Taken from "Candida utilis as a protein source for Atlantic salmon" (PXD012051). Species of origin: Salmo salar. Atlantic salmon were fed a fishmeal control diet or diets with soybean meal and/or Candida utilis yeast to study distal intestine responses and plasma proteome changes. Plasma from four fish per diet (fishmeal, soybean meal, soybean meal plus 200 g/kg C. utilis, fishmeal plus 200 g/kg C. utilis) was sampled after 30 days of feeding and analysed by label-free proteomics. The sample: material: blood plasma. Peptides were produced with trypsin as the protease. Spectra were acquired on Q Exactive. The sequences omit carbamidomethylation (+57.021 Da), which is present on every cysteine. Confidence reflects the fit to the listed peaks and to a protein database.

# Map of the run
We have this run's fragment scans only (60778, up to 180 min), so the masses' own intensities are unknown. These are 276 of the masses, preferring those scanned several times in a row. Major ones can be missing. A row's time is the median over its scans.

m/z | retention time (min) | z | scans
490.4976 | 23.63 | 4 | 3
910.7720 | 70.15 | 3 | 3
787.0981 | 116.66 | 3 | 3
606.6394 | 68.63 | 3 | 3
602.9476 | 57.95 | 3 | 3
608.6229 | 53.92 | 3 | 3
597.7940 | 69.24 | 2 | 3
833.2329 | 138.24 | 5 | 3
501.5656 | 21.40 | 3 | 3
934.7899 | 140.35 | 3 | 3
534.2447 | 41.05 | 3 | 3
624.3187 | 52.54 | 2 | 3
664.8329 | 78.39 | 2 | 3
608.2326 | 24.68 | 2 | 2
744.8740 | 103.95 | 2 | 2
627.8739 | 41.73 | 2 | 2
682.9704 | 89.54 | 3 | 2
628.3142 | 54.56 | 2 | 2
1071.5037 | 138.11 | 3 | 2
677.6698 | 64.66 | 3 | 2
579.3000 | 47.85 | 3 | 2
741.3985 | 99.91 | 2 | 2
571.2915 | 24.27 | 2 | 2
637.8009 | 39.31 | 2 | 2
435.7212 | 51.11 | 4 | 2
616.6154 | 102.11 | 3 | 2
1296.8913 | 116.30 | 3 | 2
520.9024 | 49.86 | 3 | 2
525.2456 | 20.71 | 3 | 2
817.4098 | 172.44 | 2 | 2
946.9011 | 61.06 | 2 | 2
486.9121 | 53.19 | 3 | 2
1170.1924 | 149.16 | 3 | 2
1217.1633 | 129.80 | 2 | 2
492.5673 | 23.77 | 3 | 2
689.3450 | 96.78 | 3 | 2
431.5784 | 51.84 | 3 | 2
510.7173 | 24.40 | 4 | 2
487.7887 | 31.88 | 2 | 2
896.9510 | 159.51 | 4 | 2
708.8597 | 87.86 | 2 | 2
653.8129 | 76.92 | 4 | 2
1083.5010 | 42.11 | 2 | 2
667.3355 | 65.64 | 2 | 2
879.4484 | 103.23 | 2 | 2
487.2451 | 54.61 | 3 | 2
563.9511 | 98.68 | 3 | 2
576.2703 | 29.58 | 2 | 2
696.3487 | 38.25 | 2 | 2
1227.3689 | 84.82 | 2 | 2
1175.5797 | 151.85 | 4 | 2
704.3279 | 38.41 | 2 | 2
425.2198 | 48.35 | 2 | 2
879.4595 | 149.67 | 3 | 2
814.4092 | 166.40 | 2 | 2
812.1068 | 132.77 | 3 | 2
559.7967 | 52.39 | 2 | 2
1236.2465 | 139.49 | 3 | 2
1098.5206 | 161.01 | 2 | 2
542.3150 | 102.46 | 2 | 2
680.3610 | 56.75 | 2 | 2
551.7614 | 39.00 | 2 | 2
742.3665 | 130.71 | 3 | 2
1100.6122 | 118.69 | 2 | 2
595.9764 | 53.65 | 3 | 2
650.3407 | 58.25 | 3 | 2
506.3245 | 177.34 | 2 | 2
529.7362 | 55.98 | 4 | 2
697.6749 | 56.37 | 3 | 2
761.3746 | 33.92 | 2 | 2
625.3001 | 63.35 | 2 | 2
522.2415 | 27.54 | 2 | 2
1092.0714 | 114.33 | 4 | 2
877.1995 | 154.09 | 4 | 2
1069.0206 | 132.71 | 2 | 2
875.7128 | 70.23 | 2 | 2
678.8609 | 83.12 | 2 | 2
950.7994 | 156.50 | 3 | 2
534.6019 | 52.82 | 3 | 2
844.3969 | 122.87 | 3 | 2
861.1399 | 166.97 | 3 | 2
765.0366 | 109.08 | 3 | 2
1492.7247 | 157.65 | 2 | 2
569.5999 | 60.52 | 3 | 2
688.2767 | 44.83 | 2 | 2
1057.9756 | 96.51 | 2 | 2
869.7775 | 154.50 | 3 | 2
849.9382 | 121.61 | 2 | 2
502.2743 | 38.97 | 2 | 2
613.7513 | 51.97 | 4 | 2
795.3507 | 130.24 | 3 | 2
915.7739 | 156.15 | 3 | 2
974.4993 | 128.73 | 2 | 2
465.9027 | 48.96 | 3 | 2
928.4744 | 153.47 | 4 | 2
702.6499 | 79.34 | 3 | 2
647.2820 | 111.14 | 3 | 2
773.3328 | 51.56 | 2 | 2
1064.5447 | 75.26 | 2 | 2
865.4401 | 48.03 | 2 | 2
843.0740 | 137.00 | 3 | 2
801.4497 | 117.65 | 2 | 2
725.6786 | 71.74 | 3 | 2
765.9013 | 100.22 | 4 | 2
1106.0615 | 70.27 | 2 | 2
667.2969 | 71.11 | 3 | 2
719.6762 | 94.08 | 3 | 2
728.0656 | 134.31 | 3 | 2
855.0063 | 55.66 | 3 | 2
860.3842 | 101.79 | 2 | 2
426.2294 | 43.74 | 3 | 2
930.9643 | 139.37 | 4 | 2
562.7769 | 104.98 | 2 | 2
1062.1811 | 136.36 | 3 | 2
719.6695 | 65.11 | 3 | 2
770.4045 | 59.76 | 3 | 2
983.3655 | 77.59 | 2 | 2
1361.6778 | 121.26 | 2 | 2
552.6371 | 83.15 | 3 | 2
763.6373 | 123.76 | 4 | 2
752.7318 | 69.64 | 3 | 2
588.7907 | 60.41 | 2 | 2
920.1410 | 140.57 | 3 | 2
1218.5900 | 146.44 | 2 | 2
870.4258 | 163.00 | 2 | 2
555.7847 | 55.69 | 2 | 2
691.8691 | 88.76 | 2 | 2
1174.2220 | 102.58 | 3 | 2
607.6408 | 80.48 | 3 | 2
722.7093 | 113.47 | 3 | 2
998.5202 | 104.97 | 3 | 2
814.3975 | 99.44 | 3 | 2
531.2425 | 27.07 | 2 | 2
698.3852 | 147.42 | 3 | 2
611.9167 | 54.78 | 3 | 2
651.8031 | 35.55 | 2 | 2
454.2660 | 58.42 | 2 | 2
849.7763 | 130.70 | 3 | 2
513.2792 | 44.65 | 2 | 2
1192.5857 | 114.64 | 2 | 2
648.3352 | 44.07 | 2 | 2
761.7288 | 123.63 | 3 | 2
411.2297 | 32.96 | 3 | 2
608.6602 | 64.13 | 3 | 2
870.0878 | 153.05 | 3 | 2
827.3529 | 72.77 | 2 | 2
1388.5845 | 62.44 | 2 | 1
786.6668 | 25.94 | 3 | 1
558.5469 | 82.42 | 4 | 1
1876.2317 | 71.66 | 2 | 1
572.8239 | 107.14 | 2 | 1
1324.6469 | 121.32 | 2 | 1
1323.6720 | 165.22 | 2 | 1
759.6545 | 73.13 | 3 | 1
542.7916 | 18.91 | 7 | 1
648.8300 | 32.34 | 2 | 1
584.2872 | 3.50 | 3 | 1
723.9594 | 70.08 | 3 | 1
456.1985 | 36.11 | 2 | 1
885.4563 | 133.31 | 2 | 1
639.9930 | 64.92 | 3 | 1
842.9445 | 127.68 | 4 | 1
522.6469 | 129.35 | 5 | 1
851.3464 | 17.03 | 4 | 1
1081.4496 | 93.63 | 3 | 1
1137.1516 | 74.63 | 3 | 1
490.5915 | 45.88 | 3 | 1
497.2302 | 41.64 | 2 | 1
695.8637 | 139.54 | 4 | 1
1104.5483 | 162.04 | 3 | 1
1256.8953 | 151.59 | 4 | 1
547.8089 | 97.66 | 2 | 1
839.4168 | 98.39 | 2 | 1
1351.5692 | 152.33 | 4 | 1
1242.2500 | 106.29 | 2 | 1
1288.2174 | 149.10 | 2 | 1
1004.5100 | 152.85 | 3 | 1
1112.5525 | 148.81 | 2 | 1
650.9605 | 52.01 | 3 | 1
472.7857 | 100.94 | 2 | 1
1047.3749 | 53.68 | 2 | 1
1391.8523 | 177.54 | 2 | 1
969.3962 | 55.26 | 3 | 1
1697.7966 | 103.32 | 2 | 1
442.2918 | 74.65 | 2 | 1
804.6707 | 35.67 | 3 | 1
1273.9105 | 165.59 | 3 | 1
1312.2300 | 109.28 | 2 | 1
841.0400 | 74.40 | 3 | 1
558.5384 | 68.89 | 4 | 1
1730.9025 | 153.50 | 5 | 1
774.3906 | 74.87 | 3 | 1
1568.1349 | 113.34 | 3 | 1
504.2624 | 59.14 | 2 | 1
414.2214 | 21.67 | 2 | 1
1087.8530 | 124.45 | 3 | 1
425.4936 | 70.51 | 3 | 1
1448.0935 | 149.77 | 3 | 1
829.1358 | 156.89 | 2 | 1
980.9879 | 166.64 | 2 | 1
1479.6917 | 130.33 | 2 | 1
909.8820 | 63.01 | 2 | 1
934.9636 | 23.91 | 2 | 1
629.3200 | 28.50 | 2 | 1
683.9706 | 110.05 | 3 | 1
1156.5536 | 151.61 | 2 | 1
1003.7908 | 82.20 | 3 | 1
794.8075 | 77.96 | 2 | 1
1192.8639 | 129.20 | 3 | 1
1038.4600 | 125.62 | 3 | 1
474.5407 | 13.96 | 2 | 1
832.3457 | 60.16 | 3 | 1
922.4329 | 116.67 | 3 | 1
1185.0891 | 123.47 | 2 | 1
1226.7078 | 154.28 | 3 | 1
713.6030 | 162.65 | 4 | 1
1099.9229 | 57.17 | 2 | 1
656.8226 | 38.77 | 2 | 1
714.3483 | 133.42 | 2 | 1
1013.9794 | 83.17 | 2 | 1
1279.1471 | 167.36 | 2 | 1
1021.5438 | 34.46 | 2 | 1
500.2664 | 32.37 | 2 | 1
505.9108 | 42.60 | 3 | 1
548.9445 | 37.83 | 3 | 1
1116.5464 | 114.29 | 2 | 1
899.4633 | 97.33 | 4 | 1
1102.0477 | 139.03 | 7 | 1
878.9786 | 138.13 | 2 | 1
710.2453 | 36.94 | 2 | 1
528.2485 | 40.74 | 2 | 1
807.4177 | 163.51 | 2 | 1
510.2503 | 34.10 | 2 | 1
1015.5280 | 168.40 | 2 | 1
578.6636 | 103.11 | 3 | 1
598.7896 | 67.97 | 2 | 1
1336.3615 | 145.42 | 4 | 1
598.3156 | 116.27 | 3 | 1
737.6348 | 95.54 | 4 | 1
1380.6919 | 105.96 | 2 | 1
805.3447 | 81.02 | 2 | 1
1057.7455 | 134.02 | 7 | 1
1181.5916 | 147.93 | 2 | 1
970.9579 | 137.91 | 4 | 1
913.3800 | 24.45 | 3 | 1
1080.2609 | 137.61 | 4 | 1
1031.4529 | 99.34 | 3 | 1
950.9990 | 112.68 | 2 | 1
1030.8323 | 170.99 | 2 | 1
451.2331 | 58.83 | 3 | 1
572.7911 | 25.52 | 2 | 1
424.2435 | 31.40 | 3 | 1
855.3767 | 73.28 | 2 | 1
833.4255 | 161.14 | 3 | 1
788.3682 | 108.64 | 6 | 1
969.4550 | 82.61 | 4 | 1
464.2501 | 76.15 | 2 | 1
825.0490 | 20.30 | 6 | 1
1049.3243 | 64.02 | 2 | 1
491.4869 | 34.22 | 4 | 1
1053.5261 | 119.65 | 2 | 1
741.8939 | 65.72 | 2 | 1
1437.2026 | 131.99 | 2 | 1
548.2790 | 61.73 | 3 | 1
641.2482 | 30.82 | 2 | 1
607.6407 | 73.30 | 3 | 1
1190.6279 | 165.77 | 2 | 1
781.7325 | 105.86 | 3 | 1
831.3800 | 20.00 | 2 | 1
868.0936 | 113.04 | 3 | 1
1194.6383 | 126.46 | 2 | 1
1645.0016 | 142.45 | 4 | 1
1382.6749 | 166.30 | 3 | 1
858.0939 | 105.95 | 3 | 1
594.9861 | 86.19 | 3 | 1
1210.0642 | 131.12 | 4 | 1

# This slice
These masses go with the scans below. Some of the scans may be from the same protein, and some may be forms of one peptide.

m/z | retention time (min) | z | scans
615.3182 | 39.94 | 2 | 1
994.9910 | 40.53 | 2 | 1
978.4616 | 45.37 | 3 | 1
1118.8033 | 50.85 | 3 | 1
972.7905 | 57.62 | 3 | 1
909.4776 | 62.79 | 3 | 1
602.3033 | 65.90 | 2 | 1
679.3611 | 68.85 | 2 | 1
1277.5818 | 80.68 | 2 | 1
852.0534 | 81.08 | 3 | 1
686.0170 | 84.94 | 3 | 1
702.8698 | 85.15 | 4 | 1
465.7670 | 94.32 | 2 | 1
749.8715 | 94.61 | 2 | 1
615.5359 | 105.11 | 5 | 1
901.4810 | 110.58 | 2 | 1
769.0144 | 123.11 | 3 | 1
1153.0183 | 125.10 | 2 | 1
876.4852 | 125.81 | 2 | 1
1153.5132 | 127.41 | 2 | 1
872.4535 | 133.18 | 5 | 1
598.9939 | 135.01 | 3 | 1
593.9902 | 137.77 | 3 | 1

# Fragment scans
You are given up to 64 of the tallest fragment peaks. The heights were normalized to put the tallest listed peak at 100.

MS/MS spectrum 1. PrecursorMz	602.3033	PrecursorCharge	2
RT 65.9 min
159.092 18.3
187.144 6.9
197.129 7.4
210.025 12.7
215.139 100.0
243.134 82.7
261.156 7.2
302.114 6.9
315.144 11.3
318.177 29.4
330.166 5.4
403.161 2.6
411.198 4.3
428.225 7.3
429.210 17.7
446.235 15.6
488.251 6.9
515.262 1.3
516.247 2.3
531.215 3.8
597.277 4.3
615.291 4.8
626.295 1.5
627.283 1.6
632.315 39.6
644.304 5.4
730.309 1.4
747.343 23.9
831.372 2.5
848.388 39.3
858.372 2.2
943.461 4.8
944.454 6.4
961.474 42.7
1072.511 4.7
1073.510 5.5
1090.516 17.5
Peak identities: 215.14 a2; 243.13 b2; 961.47 y8; 632.32 y5; 848.39 y7; 318.18 y3; 747.34 y6; 159.09 Imm-W; 429.21 y4-NH3; 1090.52 y9; 446.24 y4; 315.14 internal-WQ; 428.23 y4-H2O; 261.16 y2; 302.11 internal-DW; 944.45 y8-NH3; 1073.51 y9-H2O isotope; 330.17 internal-LTD; 615.29 y5-NH3; 1072.51 y9-H2O; 403.16 internal-TDW; 516.25 internal-LTDW; 730.31 y6-NH3
Possible sequences:
1. IELTDWQGNK (very high)
Protein: Fibrinogen gamma chain (fgg, A0A1S3RF10)

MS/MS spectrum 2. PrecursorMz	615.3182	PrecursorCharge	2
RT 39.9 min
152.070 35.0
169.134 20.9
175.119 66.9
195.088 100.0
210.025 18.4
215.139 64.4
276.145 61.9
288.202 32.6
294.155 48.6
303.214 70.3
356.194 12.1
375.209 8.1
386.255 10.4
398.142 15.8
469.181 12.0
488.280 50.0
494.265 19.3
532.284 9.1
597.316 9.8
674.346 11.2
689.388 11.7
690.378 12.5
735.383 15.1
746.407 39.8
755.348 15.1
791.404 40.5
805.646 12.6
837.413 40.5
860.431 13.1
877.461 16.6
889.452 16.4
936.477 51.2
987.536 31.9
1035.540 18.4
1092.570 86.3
Peak identities: 195.09 b2; 1092.57 y10; 175.12 y1; 276.15 b3-H2O; 936.48 y8; 488.28 y4; 294.16 b3; 837.41 y7; 288.20 y2; 1035.54 y9; 674.35 y6; 375.21 b4-H2O
Possible sequences:
1. HGVVYADAELR (very high)
Protein: a variant or close relative of Contactin-1a (LOC106573085, A0A1S3MJI2)

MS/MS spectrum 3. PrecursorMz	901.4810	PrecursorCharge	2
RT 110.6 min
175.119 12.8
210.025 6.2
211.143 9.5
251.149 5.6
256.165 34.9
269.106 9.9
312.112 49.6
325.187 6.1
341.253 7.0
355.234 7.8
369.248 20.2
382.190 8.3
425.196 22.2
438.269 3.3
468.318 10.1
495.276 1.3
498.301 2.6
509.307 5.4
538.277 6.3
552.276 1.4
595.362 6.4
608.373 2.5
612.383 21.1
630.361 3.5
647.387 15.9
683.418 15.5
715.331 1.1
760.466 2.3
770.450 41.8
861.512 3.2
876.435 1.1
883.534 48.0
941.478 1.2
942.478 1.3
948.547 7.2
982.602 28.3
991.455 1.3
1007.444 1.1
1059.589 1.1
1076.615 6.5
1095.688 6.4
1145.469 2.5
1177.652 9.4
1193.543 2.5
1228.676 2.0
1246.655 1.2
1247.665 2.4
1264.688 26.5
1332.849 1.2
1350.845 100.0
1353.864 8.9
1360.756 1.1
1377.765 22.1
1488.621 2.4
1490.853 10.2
Peak identities: 312.11 b2; 1264.69 y11; 425.20 b3; 1377.77 y12; 647.39 y5; 175.12 y1; 1490.85 y13; 1177.65 y10; 948.55 y8; 1076.62 y9; 538.28 b4; 630.36 y5-NH3; 861.51 y7; 1247.67 y11-NH3; 760.47 y6; 1360.76 y12-NH3; 1059.59 y9-NH3
Possible sequences:
1. [Carbamyl]-MHLLSTQSTIPYVLR (moderate)
Protein: Fibrinogen gamma chain (fgg, A0A1S3RF10), if the peptide is right

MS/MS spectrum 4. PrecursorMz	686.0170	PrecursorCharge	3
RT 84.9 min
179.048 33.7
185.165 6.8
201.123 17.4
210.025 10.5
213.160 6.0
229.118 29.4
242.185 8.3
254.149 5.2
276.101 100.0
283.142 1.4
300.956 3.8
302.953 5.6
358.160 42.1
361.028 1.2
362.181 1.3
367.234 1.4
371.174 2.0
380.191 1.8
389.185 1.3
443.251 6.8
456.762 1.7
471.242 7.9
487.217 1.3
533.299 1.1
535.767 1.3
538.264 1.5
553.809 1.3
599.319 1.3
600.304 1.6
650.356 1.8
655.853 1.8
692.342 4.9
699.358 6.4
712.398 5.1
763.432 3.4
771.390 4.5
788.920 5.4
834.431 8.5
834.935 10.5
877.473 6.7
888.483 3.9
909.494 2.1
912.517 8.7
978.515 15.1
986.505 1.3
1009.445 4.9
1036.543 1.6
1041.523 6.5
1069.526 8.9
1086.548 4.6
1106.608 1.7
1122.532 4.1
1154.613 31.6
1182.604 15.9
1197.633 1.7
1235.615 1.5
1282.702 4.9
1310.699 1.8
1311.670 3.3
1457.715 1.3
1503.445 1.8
Peak identities: 276.10 y2; 358.16 b3; 179.05 y1; 229.12 b2; 201.12 a2; 834.94 b14²⁺ isotope; 1069.53 y9-H2O; 834.43 b14²⁺; 242.19 internal-IK; 471.24 b4; 443.25 a4; 699.36 internal-PSWTAR; 371.17 y3-H2O; 389.19 y3
Possible sequences:
1. VEEIKPSWTARPICLPC (very high)
Protein: C3/C5 convertase (si:ch1073-280e3.1, A0A1S3NRD5)

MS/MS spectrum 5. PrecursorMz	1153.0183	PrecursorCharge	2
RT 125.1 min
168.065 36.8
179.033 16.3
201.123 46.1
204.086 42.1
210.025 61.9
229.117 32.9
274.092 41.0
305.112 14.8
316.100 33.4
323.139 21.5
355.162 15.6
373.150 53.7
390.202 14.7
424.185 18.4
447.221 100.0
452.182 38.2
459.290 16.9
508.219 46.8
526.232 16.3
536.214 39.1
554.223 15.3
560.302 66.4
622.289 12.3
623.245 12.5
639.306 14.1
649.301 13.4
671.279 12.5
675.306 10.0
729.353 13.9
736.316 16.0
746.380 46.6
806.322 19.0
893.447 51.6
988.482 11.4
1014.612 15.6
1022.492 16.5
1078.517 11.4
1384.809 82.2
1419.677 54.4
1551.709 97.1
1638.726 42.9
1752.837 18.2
Peak identities: 447.22 y4; 1551.71 y13; 560.30 y5; 373.15 b4-H2O; 893.45 y7; 746.38 y6; 201.12 internal-LS; 1638.73 y14; 536.21 b5-H2O; 1022.49 y8; 526.23 a5; 554.22 b5; 390.20 y3; 729.35 y6-NH3; 649.30 b6-H2O
Possible sequences:
1. EGFGYLSPDDTTEFWLGNEK (high)
Protein: Fibrinogen gamma chain (fgg, A0A1S3RF10)

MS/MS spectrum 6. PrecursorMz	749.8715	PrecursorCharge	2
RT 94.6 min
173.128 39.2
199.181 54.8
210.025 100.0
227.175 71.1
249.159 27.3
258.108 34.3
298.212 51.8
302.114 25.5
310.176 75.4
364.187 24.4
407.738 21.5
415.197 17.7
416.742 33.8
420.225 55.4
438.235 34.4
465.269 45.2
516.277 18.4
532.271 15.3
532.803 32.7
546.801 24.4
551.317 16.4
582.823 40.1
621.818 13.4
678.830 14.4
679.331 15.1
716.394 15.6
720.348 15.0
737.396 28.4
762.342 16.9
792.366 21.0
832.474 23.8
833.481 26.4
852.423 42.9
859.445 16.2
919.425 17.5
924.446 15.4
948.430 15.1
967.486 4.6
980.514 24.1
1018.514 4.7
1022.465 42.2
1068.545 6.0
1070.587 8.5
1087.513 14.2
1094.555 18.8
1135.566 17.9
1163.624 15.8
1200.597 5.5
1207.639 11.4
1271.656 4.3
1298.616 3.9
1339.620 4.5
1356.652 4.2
Peak identities: 310.18 y2; 420.23 y3-H2O; 852.42 y6; 438.24 y3; 258.11 b2; 737.40 y5; 980.51 y7; 1094.56 y8; 415.20 internal-DWI; 762.34 b6; 551.32 y4; 679.33 y10²⁺ isotope; 948.43 b7; 678.83 y10²⁺; 1339.62 y10-NH3; 1356.65 y10
Possible sequences:
1. [Carbamyl]-VDFNKDWIQYK (high)
Protein: Fibrinogen gamma chain (fgg, A0A1S3RF10)

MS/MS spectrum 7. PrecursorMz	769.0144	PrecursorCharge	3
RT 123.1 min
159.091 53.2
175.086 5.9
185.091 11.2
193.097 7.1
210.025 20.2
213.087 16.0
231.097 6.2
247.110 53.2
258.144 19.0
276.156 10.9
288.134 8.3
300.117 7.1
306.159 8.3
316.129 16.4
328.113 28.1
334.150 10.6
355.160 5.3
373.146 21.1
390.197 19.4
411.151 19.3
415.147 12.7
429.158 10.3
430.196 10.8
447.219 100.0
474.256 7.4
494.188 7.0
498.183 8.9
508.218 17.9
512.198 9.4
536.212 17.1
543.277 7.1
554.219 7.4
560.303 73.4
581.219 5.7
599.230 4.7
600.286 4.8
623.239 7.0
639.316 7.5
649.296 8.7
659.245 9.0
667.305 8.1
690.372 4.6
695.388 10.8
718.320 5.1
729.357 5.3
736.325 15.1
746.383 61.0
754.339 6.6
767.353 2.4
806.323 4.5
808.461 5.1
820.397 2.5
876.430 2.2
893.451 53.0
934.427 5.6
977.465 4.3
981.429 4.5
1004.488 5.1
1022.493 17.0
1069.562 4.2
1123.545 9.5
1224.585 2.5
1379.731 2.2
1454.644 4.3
The same neutral mass as scan 5, in a different charge state, but 2 min earlier. Shared peaks include that scan's b5, y3, y4, y5, y6, y7 and y8.
Peak identities: 447.22 y4; 560.30 y5; 746.38 y6; 159.09 Imm-W; 893.45 y7; 328.11 internal-PDD; 373.15 b4-H2O; 390.20 y3; 258.14 y2-H2O; 536.21 b5-H2O; 1022.49 y8; 316.13 b3-H2O; 213.09 internal-PD; 736.33 b7-H2O; 415.15 internal-SPDD; 185.09 internal-SP; 276.16 y2; 430.20 y4-NH3; 429.16 internal-PDDT; 1123.55 y9; 649.30 b6-H2O; 667.31 b6; 639.32 a6; 554.22 b5; 300.12 internal-SPD; 543.28 y5-NH3; 754.34 b7; 231.10 internal-TE; 729.36 y6-NH3; 1004.49 y8-H2O; 1454.64 y12; 1224.59 y10; 767.35 y13-H2O²⁺; 876.43 y7-NH3
Possible sequences:
1. EGFGYLSPDDTTEFWLGNEK (very high)
Protein: Fibrinogen gamma chain (fgg, A0A1S3RF10)

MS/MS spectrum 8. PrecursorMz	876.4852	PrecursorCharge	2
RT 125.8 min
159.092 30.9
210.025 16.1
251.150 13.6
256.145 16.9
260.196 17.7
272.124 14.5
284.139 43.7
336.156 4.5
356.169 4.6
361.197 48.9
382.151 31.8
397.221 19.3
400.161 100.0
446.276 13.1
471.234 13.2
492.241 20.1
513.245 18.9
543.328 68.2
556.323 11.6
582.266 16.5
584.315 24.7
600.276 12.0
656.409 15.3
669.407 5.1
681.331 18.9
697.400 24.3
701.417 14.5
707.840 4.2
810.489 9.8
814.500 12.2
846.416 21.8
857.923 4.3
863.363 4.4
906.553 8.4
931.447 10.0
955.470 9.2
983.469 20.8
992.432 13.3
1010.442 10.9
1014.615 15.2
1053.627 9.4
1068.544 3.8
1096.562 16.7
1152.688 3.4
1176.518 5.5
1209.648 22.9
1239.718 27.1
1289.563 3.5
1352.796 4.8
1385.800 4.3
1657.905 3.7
Peak identities: 400.16 b3; 543.33 y4; 284.14 internal-PW; 382.15 b3-H2O; 159.09 Imm-W; 1239.72 y10; 1209.65 b10; 846.42 b7; 983.47 b8; 492.24 b8²⁺; 397.22 internal-LPW; 513.25 b4; 681.33 b6-H2O; 260.20 y2; 256.15 internal-PW-CO; 1096.56 b9; 582.27 b5-H2O; 656.41 y5; 251.15 internal-HI; 471.23 internal-SVFH; 446.28 y3; 600.28 b5; 1053.63 y8; 906.55 y7; 1352.80 y11; 1152.69 y9
Possible sequences:
1. DFHISVFHLLPWLK (very high)
Protein: C3/C5 convertase (si:ch1073-280e3.1, A0A1S3NRD5)

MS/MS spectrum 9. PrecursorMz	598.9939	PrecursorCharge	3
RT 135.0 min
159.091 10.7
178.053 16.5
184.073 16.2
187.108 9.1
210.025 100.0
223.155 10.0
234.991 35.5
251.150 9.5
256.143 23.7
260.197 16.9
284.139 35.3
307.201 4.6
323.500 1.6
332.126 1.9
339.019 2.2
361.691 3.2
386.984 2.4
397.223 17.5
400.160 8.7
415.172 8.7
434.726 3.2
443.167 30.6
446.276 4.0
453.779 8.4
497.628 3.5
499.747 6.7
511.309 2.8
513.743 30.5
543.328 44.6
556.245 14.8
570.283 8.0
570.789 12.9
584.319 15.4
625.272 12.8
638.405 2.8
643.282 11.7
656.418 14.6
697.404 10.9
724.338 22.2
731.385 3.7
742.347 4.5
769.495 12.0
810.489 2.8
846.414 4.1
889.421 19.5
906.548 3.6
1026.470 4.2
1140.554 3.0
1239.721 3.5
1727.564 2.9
Compared with scan 8, the neutral mass is about 43.00 Da heavier. Shared peaks include that scan's y2, y3, y4, y5, y7 and y10. Shifted by that mass: scan 8's b3 to 443.17, b4 to 556.25, b5 to 643.28, b7 to 889.42, b8 to 1026.47.
Peak identities: 543.33 y4; 284.14 internal-PW; 443.17 b3; 513.74 b8²⁺; 256.14 internal-PW-CO; 724.34 b6-H2O; 889.42 b7; 397.22 internal-LPW; 260.20 y2; 556.25 b4; 656.42 y5; 625.27 b5-H2O; 769.50 y6; 643.28 b5; 159.09 Imm-W; 223.16 internal-HI-CO; 251.15 internal-HI; 187.11 internal-SV; 415.17 a3; 453.78 y7²⁺; 570.28 b9²⁺; 742.35 b6; 1026.47 b8; 446.28 y3; 906.55 y7; 1239.72 y10
Possible sequences:
1. [Carbamyl]-DFHISVFHLLPWLK (high)
Protein: C3/C5 convertase (si:ch1073-280e3.1, A0A1S3NRD5)

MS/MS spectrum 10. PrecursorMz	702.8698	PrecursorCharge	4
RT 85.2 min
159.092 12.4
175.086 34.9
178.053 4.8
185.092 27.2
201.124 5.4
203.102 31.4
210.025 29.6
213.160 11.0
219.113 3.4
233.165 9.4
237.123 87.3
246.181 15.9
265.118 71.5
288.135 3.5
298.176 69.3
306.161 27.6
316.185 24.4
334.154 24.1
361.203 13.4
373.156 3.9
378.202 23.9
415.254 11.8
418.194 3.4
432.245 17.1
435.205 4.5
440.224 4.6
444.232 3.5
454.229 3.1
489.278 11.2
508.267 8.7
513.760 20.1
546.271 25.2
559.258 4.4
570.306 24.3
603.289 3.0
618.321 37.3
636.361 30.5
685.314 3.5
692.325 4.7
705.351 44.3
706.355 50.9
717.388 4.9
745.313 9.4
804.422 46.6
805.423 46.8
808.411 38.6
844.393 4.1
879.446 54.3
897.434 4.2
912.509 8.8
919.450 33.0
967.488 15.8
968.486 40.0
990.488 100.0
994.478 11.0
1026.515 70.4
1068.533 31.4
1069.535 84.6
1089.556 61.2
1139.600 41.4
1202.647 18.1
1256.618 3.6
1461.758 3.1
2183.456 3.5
Peak identities: no assignments
Possible sequences: no confident match

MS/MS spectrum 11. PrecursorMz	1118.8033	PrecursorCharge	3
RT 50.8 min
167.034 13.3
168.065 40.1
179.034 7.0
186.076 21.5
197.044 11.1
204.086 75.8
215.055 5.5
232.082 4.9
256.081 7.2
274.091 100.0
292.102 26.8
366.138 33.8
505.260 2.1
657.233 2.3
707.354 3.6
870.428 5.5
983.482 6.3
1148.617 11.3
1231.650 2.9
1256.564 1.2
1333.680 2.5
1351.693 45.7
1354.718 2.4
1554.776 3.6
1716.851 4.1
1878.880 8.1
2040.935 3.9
Peak identities: 274.09 NeuAc-H2O; 204.09 HexNAc; 1351.69 Y1; 168.07 HexNAc-2H2O; 366.14 HexHexNAc; 292.10 NeuAc; 186.08 HexNAc-H2O; 1148.62 Y0; 1878.88 Y4; 1716.85 Y3; 2040.94 Y5; 707.35 y7; 1554.78 Y2; 657.23 HexHexNAcNeuAc; 505.26 y5
Possible sequences:
1. ITN[Glycan:HexNAc4Hex5NeuAc2]LTTGATEK with an M+1 precursor (high)
Protein: Fibrinogen gamma chain (fgg, A0A1S3RF10)

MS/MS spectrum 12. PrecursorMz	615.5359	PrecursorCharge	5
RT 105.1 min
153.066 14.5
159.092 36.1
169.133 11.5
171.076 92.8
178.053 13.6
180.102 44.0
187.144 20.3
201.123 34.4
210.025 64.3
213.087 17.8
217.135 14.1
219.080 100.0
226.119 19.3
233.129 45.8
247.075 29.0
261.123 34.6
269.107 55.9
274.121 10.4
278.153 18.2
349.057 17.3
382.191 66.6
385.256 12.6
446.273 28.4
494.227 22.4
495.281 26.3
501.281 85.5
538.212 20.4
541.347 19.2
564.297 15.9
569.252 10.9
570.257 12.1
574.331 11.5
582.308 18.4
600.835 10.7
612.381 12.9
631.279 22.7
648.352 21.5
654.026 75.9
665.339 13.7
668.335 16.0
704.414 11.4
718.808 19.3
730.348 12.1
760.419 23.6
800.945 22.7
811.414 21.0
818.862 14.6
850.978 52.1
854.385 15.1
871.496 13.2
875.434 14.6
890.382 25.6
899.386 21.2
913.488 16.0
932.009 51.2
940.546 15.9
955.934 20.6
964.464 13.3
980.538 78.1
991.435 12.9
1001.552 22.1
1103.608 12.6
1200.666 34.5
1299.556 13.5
Peak identities: 980.54 y16²⁺; 654.03 y16³⁺; 382.19 b3; 269.11 b2; 932.01 y15²⁺; 159.09 Imm-W; 446.27 y4; 800.95 y13²⁺; 811.41 b7; 582.31 b5; 564.30 b5-H2O; 875.43 y7; 665.34 b6-H2O; 574.33 y5
Possible sequences:
1. MHLLSTQSTIPYVLRIELTDWQGNKK with an M+2 precursor (high)
Protein: Fibrinogen gamma chain (fgg, A0A1S3RF10)

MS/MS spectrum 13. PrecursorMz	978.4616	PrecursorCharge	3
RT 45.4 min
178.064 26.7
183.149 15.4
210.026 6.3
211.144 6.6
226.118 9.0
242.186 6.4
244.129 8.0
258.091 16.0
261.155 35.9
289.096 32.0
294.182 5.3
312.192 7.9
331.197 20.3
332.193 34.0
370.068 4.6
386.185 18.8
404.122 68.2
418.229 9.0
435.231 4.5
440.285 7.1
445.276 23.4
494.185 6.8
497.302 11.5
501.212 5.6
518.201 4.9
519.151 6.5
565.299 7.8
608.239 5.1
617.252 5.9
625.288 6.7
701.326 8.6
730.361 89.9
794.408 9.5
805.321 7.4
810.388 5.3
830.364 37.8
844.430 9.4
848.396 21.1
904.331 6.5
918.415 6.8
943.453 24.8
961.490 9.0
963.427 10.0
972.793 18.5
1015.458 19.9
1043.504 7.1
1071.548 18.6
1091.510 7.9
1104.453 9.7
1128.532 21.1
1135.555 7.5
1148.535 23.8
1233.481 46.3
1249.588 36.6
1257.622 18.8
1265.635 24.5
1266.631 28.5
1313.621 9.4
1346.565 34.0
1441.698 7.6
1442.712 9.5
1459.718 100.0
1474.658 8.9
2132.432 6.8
Peak identities: 1459.72 y13; 730.36 y13²⁺; 404.12 b3; 1233.48 b10; 1249.59 y11; 261.16 y2; 332.19 y3; 1346.57 b11; 289.10 b2; 1265.64 y22²⁺; 1148.54 y10; 445.28 y4; 848.40 y7; 386.19 internal-PCK; 972.79 parent-NH3³⁺; 258.09 internal-PC; 183.15 internal-PI-CO; 963.43 y8; 1104.45 b9; 794.41 y14²⁺; 1442.71 y13-NH3; 1474.66 b12; 701.33 internal-PCKDTV; 244.13 y2-NH3; 1091.51 y9; 312.19 internal-PIT; 1441.70 y13-H2O; 440.29 internal-KPIT; 1043.50 b18²⁺; 494.19 b8-H2O²⁺; 625.29 y11²⁺; 211.14 internal-PI; 904.33 b7; 519.15 internal-DCQD; 242.19 internal-IK; 617.25 b10²⁺; 501.21 internal-DPCK; 294.18 internal-PIT-H2O; 608.24 b10-H2O²⁺
Possible sequences:
1. CQDPCKDTVEIKPITGKDCQDIANK (very high)
Protein: Fibrinogen gamma chain (fgg, A0A1S3RF10)

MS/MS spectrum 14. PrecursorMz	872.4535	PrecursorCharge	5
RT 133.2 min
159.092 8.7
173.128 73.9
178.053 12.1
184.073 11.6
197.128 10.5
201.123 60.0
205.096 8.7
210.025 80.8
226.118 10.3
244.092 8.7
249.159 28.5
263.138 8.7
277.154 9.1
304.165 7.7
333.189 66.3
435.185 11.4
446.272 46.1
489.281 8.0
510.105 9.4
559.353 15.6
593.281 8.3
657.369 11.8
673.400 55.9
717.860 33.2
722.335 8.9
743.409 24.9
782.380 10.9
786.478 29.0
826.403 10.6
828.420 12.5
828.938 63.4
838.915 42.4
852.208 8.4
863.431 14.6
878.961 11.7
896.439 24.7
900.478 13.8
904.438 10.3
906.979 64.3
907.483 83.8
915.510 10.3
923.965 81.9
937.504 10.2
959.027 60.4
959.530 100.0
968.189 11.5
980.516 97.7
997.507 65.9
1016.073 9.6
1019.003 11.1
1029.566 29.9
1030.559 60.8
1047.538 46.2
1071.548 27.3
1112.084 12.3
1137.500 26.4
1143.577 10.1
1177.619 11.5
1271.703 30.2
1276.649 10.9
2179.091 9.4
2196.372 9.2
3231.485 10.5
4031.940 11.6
Peak identities: 980.52 y18²⁺; 907.48 y17²⁺ isotope; 173.13 a2; 333.19 y3; 906.98 y17²⁺; 828.94 y15²⁺; 201.12 b2; 673.40 y6; 446.27 y4; 1271.70 y11; 1029.57 y9; 786.48 y7; 896.44 b17-NH3²⁺; 559.35 y5; 1019.00 b19²⁺; 304.17 internal-VFG
Possible sequences:
1. SLLGYSTSALDQTDDKLLDVYVFGVGDNVNKNELNLIASR with an M+1 precursor (high)
Protein: C3/C5 convertase (si:ch1073-280e3.1, A0A1S3NRD5)

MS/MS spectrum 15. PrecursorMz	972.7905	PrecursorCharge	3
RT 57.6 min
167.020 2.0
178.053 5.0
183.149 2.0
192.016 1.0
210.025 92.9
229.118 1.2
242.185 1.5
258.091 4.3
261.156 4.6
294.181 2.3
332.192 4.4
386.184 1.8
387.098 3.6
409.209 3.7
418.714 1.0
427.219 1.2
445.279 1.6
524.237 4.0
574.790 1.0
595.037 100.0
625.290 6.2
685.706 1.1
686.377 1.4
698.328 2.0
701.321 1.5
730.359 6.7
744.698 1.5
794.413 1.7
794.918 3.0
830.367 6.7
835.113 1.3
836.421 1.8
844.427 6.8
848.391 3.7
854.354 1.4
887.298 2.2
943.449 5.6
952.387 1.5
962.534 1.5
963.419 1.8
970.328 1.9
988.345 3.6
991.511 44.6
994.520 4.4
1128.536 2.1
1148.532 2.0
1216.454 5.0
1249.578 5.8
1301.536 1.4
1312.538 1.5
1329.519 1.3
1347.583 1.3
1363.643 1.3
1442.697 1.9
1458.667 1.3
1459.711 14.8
Compared with scan 13, the neutral mass is about 17.01 Da lighter. Recurring here: that scan's y7, y8, y10, y11, y11²⁺, y13, y13²⁺ and y14²⁺. Shifted by that mass: scan 13's b7 to 887.30, b10 to 1216.45.
Peak identities: 1459.71 y13; 830.37 y7-H2O; 730.36 y13²⁺; 625.29 y11²⁺; 1249.58 y11; 1216.45 b10; 261.16 y2; 332.19 y3; 848.39 y7; 387.10 b3; 988.35 b8; 794.92 y14²⁺ isotope; 887.30 b7; 1148.53 y10; 1442.70 y13-NH3; 970.33 b8-H2O; 963.42 y8; 386.18 internal-PCK; 794.41 y14²⁺; 445.28 y4; 701.32 internal-PCKDTV; 1301.54 a11; 1329.52 b11; 1458.67 parent²⁺
Possible sequences:
1. CQ[Ammonia-loss]DPCKDTVEIKPITGKDCQDIANK (moderate)
Protein: Fibrinogen gamma chain (fgg, A0A1S3RF10), if the peptide is right

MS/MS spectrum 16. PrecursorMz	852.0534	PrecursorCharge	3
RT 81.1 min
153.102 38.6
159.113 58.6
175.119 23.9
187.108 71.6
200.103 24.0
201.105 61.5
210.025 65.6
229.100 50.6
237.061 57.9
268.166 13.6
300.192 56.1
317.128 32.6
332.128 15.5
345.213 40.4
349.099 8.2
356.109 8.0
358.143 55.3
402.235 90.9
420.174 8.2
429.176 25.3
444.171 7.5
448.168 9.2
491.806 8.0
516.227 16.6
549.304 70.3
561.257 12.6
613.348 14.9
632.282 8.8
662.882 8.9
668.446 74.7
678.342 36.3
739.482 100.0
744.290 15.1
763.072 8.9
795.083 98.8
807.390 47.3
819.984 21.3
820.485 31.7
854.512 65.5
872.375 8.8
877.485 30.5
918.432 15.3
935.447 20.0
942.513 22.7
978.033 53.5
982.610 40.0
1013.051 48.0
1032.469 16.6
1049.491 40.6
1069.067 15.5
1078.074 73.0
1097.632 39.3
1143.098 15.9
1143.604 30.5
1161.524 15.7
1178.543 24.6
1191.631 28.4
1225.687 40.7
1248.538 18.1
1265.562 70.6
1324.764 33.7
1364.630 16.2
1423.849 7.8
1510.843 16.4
Peak identities: 402.24 y4; 187.11 b2; 1265.56 y11; 549.30 y5; 159.11 a2; 300.19 b3; 807.39 y7; 1049.49 y9; 345.21 y3; 678.34 y6; 317.13 internal-CGV; 1178.54 y10; 935.45 y8; 1248.54 y11-NH3; 1032.47 y9-NH3; 1364.63 y12; 448.17 internal-MCGV; 349.10 internal-MCG; 444.17 internal-AQED
Possible sequences:
1. SVIMCGVAQEDVSENQEEFGPTK (very high)
Protein: C3/C5 convertase (si:ch1073-280e3.1, A0A1S3NRD5)
Looks chimeric with: GLPMEAAEDKSVVQDKDAPLAVLR (3+), giving 175.12 y1; 268.17 b3; 668.45 y6; 739.48 y7; 854.51 y8; 982.61 y9; 1097.63 y10; 1225.69 y11; 1324.76 y12

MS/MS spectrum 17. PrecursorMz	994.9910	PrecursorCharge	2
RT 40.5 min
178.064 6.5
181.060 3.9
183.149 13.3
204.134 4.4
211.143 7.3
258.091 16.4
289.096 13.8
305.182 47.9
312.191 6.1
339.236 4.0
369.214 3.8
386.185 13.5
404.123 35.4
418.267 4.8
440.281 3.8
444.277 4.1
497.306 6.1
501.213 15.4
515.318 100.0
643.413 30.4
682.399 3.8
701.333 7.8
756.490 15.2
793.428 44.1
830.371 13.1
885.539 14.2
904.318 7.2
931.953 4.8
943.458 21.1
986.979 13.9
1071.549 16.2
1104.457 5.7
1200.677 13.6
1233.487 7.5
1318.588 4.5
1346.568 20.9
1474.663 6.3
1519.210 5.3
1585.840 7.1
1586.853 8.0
Compared with scan 13, this peptide measures about 944.40 Da lighter. The peaks in common include that scan's b2, b3, b7, b9, b10, b11 and b12. Shifted by that mass, divided by the ion's charge: that scan's y10 to 204.13 (y2 here), y13 to 515.32 (y5 here), y22²⁺ to 793.43 (y14²⁺ here).
Peak identities: 515.32 y5; 305.18 y3; 793.43 y14²⁺; 404.12 b3; 643.41 y6; 1346.57 b11; 258.09 internal-PC; 501.21 internal-DPCK; 756.49 y7; 885.54 y8; 289.10 b2; 1200.68 y11; 386.19 internal-PCK; 183.15 internal-PI-CO; 1586.85 y14 isotope; 1233.49 b10; 211.14 internal-PI; 904.32 b7; 1585.84 y14; 1474.66 b12; 497.31 y5-H2O; 312.19 internal-PIT; 1104.46 b9; 418.27 y4; 204.13 y2; 339.24 internal-IKP; 369.21 internal-PITG
Possible sequences:
1. CQDPCKDTVEIKPITGK (very high)
Protein: Fibrinogen gamma chain (fgg, A0A1S3RF10)

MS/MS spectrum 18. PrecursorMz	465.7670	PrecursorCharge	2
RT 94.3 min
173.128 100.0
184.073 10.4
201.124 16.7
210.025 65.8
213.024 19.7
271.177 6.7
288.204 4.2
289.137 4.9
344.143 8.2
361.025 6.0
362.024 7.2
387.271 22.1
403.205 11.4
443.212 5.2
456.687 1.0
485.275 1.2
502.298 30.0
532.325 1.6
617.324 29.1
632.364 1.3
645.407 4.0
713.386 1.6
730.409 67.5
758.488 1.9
Peak identities: 173.13 a2; 730.41 y6; 502.30 y4; 617.32 y5; 387.27 y3; 201.12 b2; 344.14 internal-LDD; 271.18 y2-NH3; 443.21 internal-LDDV; 288.20 y2; 713.39 y6-NH3; 485.28 y4-NH3
Possible sequences:
1. SILDDVLR (very high)
Protein: Fibrinogen gamma chain (fgg, A0A1S3RF10)

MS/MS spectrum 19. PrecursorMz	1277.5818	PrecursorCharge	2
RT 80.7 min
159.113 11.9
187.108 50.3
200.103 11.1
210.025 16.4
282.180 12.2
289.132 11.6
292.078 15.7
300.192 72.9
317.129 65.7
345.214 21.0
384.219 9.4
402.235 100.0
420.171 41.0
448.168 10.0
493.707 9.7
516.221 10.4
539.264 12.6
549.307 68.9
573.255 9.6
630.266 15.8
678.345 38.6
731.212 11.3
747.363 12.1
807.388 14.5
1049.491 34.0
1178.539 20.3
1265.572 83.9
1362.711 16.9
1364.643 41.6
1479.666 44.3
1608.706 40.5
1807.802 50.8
The same neutral mass as scan 16, at another charge and at about the same time. Recurring here: that scan's y4, y5, y6, y7, y9, y10, y11 and y12.
Peak identities: 402.24 y4; 1265.57 y11; 300.19 b3; 549.31 y5; 317.13 internal-CGV; 1807.80 y16; 187.11 b2; 1479.67 y13; 1364.64 y12; 1608.71 y14; 678.35 y6; 1049.49 y9; 345.21 y3; 1178.54 y10; 292.08 internal-MC; 807.39 y7; 282.18 b3-H2O; 747.36 b7; 159.11 a2; 200.10 internal-AQ; 448.17 internal-MCGV; 573.26 b5-H2O
Possible sequences:
1. SVIMCGVAQEDVSENQEEFGPTK (very high)
Protein: C3/C5 convertase (si:ch1073-280e3.1, A0A1S3NRD5)

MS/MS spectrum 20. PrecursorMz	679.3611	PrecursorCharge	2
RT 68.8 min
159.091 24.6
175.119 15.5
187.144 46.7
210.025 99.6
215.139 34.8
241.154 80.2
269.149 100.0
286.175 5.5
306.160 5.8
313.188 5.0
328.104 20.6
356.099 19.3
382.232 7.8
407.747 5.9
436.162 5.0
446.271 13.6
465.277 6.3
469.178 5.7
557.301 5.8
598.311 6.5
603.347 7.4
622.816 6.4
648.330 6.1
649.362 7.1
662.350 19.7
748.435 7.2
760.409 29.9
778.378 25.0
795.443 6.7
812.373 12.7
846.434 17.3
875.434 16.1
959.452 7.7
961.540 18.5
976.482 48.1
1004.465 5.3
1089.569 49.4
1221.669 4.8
Peak identities: 269.15 b2; 241.15 a2; 1089.57 y9; 976.48 y8; 187.14 internal-LT-CO; 215.14 internal-LT; 760.41 y6; 159.09 Imm-W; 875.43 y7; 446.27 y4; 382.23 b3; 959.45 y8-NH3; 598.31 b5; 557.30 y5-NH3
Possible sequences:
1. [Delta:H(2)C(2)]-IELTDWQGNKK (moderate)
Protein: Fibrinogen gamma chain (fgg, A0A1S3RF10), if the peptide is right

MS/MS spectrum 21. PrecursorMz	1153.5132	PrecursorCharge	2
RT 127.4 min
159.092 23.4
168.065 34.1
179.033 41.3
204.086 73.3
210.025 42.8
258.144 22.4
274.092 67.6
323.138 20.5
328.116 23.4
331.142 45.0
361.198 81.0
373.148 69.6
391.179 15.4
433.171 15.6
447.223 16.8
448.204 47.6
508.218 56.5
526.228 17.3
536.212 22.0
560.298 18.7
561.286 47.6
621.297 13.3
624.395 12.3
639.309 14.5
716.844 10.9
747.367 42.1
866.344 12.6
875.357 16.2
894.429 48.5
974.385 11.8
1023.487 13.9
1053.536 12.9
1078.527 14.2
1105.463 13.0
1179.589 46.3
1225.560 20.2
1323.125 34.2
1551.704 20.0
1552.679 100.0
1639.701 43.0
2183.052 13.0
Relative to scan 5, this peptide measures about 0.99 Da heavier. Moved by the same mass: that scan's y4 to 448.20, y5 to 561.29, y6 to 747.37, y7 to 894.43, y8 to 1023.49.
Peak identities: 1552.68 y13; 373.15 b4-H2O; 894.43 y7; 561.29 y5; 448.20 y4; 1639.70 y14; 747.37 y6; 159.09 Imm-W; 258.14 y2-H2O; 536.21 b5-H2O; 1225.56 y10; 391.18 y3; 1023.49 y8
Possible sequences:
1. EGFGYLSPDDTTEFWLGN[Deamidated]EK (high)
Protein: Fibrinogen gamma chain (fgg, A0A1S3RF10)

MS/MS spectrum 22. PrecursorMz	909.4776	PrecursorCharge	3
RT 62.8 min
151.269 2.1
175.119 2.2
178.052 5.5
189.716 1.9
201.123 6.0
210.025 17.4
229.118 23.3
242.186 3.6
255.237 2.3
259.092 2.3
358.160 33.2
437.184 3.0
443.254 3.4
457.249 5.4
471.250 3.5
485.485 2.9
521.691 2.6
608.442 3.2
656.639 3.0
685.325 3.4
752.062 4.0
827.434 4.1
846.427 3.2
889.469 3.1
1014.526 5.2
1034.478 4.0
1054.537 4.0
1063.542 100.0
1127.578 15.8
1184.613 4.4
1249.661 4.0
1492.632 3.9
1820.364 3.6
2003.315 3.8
Peak identities: 358.16 b3; 229.12 b2; 201.12 a2; 457.25 y4; 1014.53 y17²⁺; 827.43 y14²⁺; 1054.54 y18-NH3²⁺; 471.25 b4; 846.43 y7; 175.12 y1
Possible sequences:
1. VEEIKPSWTARPICLPCTKPANR with an M+3 precursor (high)
Protein: C3/C5 convertase (si:ch1073-280e3.1, A0A1S3NRD5)

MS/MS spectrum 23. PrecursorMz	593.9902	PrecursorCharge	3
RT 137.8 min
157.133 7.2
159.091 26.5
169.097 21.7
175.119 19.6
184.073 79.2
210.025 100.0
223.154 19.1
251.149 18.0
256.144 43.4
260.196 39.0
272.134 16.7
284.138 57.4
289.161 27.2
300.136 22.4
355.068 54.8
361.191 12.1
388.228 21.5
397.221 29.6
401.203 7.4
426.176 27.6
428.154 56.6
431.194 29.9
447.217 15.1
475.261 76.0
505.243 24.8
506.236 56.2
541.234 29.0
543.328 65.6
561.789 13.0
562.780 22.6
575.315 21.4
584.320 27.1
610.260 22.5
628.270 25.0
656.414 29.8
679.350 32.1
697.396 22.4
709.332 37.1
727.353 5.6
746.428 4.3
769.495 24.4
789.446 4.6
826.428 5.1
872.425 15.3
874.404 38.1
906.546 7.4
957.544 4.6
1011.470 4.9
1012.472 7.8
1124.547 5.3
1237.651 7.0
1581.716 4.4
Compared with scan 8, this peptide measures about 27.99 Da heavier. Recurring here: scan 8's y2, y4, y5 and y7. Moved by the same mass: scan 8's b3 to 428.15, b4 to 541.23, b5 to 628.27, b7 to 874.40, b8 to 1011.47.
Peak identities: 543.33 y4; 428.15 b3; 506.24 b8²⁺; 260.20 y2; 874.40 b7; 709.33 b6-H2O; 656.41 y5; 397.22 internal-LPW; 541.23 b4; 159.09 Imm-W; 628.27 b5; 769.50 y6; 562.78 b9²⁺; 610.26 b5-H2O; 906.55 y7; 1237.65 b10; 727.35 b6; 1124.55 b9; 1011.47 b8
Possible sequences:
1. [Formyl]-DFHISVFHLLPWLK (high)
Protein: C3/C5 convertase (si:ch1073-280e3.1, A0A1S3NRD5)

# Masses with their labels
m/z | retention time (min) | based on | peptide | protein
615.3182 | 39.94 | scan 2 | HGVVYADAELR | a variant or close relative of Contactin-1a (A0A1S3MJI2)
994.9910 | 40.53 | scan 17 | CQDPCKDTVEIKPITGK | fgg
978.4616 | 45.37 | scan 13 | CQDPCKDTVEIKPITGKDCQDIANK | fgg
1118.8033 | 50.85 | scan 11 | ITN[Glycan:HexNAc4Hex5NeuAc2]LTTGATEK with an M+1 precursor | fgg
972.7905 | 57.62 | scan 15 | CQ[Ammonia-loss]DPCKDTVEIKPITGKDCQDIANK (uncertain) | fgg, if the peptide is right
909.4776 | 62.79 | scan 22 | VEEIKPSWTARPICLPCTKPANR with an M+3 precursor | C3/C5 convertase (A0A1S3NRD5)
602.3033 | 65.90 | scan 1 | IELTDWQGNK | fgg
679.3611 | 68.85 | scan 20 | [Delta:H(2)C(2)]-IELTDWQGNKK (uncertain) | fgg, if the peptide is right
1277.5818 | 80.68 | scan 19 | SVIMCGVAQEDVSENQEEFGPTK | C3/C5 convertase (A0A1S3NRD5)
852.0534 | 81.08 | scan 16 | SVIMCGVAQEDVSENQEEFGPTK | C3/C5 convertase (A0A1S3NRD5)
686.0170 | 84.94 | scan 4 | VEEIKPSWTARPICLPC | C3/C5 convertase (A0A1S3NRD5)
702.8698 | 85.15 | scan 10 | unlabelled | -
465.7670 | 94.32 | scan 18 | SILDDVLR | fgg
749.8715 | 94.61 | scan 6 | [Carbamyl]-VDFNKDWIQYK | fgg
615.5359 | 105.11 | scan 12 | MHLLSTQSTIPYVLRIELTDWQGNKK with an M+2 precursor | fgg
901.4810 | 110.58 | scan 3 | [Carbamyl]-MHLLSTQSTIPYVLR (uncertain) | fgg, if the peptide is right
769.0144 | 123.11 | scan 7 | EGFGYLSPDDTTEFWLGNEK | fgg
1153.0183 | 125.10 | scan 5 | EGFGYLSPDDTTEFWLGNEK | fgg
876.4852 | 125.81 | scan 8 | DFHISVFHLLPWLK | C3/C5 convertase (A0A1S3NRD5)
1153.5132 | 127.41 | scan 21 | EGFGYLSPDDTTEFWLGN[Deamidated]EK | fgg
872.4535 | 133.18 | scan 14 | SLLGYSTSALDQTDDKLLDVYVFGVGDNVNKNELNLIASR with an M+1 precursor | C3/C5 convertase (A0A1S3NRD5)
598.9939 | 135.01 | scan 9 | [Carbamyl]-DFHISVFHLLPWLK | C3/C5 convertase (A0A1S3NRD5)
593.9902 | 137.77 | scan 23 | [Formyl]-DFHISVFHLLPWLK | C3/C5 convertase (A0A1S3NRD5)

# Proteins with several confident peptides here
- Scans 1, 5, 6, 7, 11, 12, 13, 17, 18 and 21: 8 peptides of Fibrinogen gamma chain (fgg, A0A1S3RF10). These scans cover residues 72-82, 107-114, 154-178 and 221-277 of its 429 residues. Scans 3, 15 and 20 may belong here too.
- Scans 4, 8, 9, 14, 16, 19, 22 and 23: 5 peptides of C3/C5 convertase (si:ch1073-280e3.1, A0A1S3NRD5). These scans cover residues 435-474, 502-524, 622-644 and 781-794 of its 808 residues.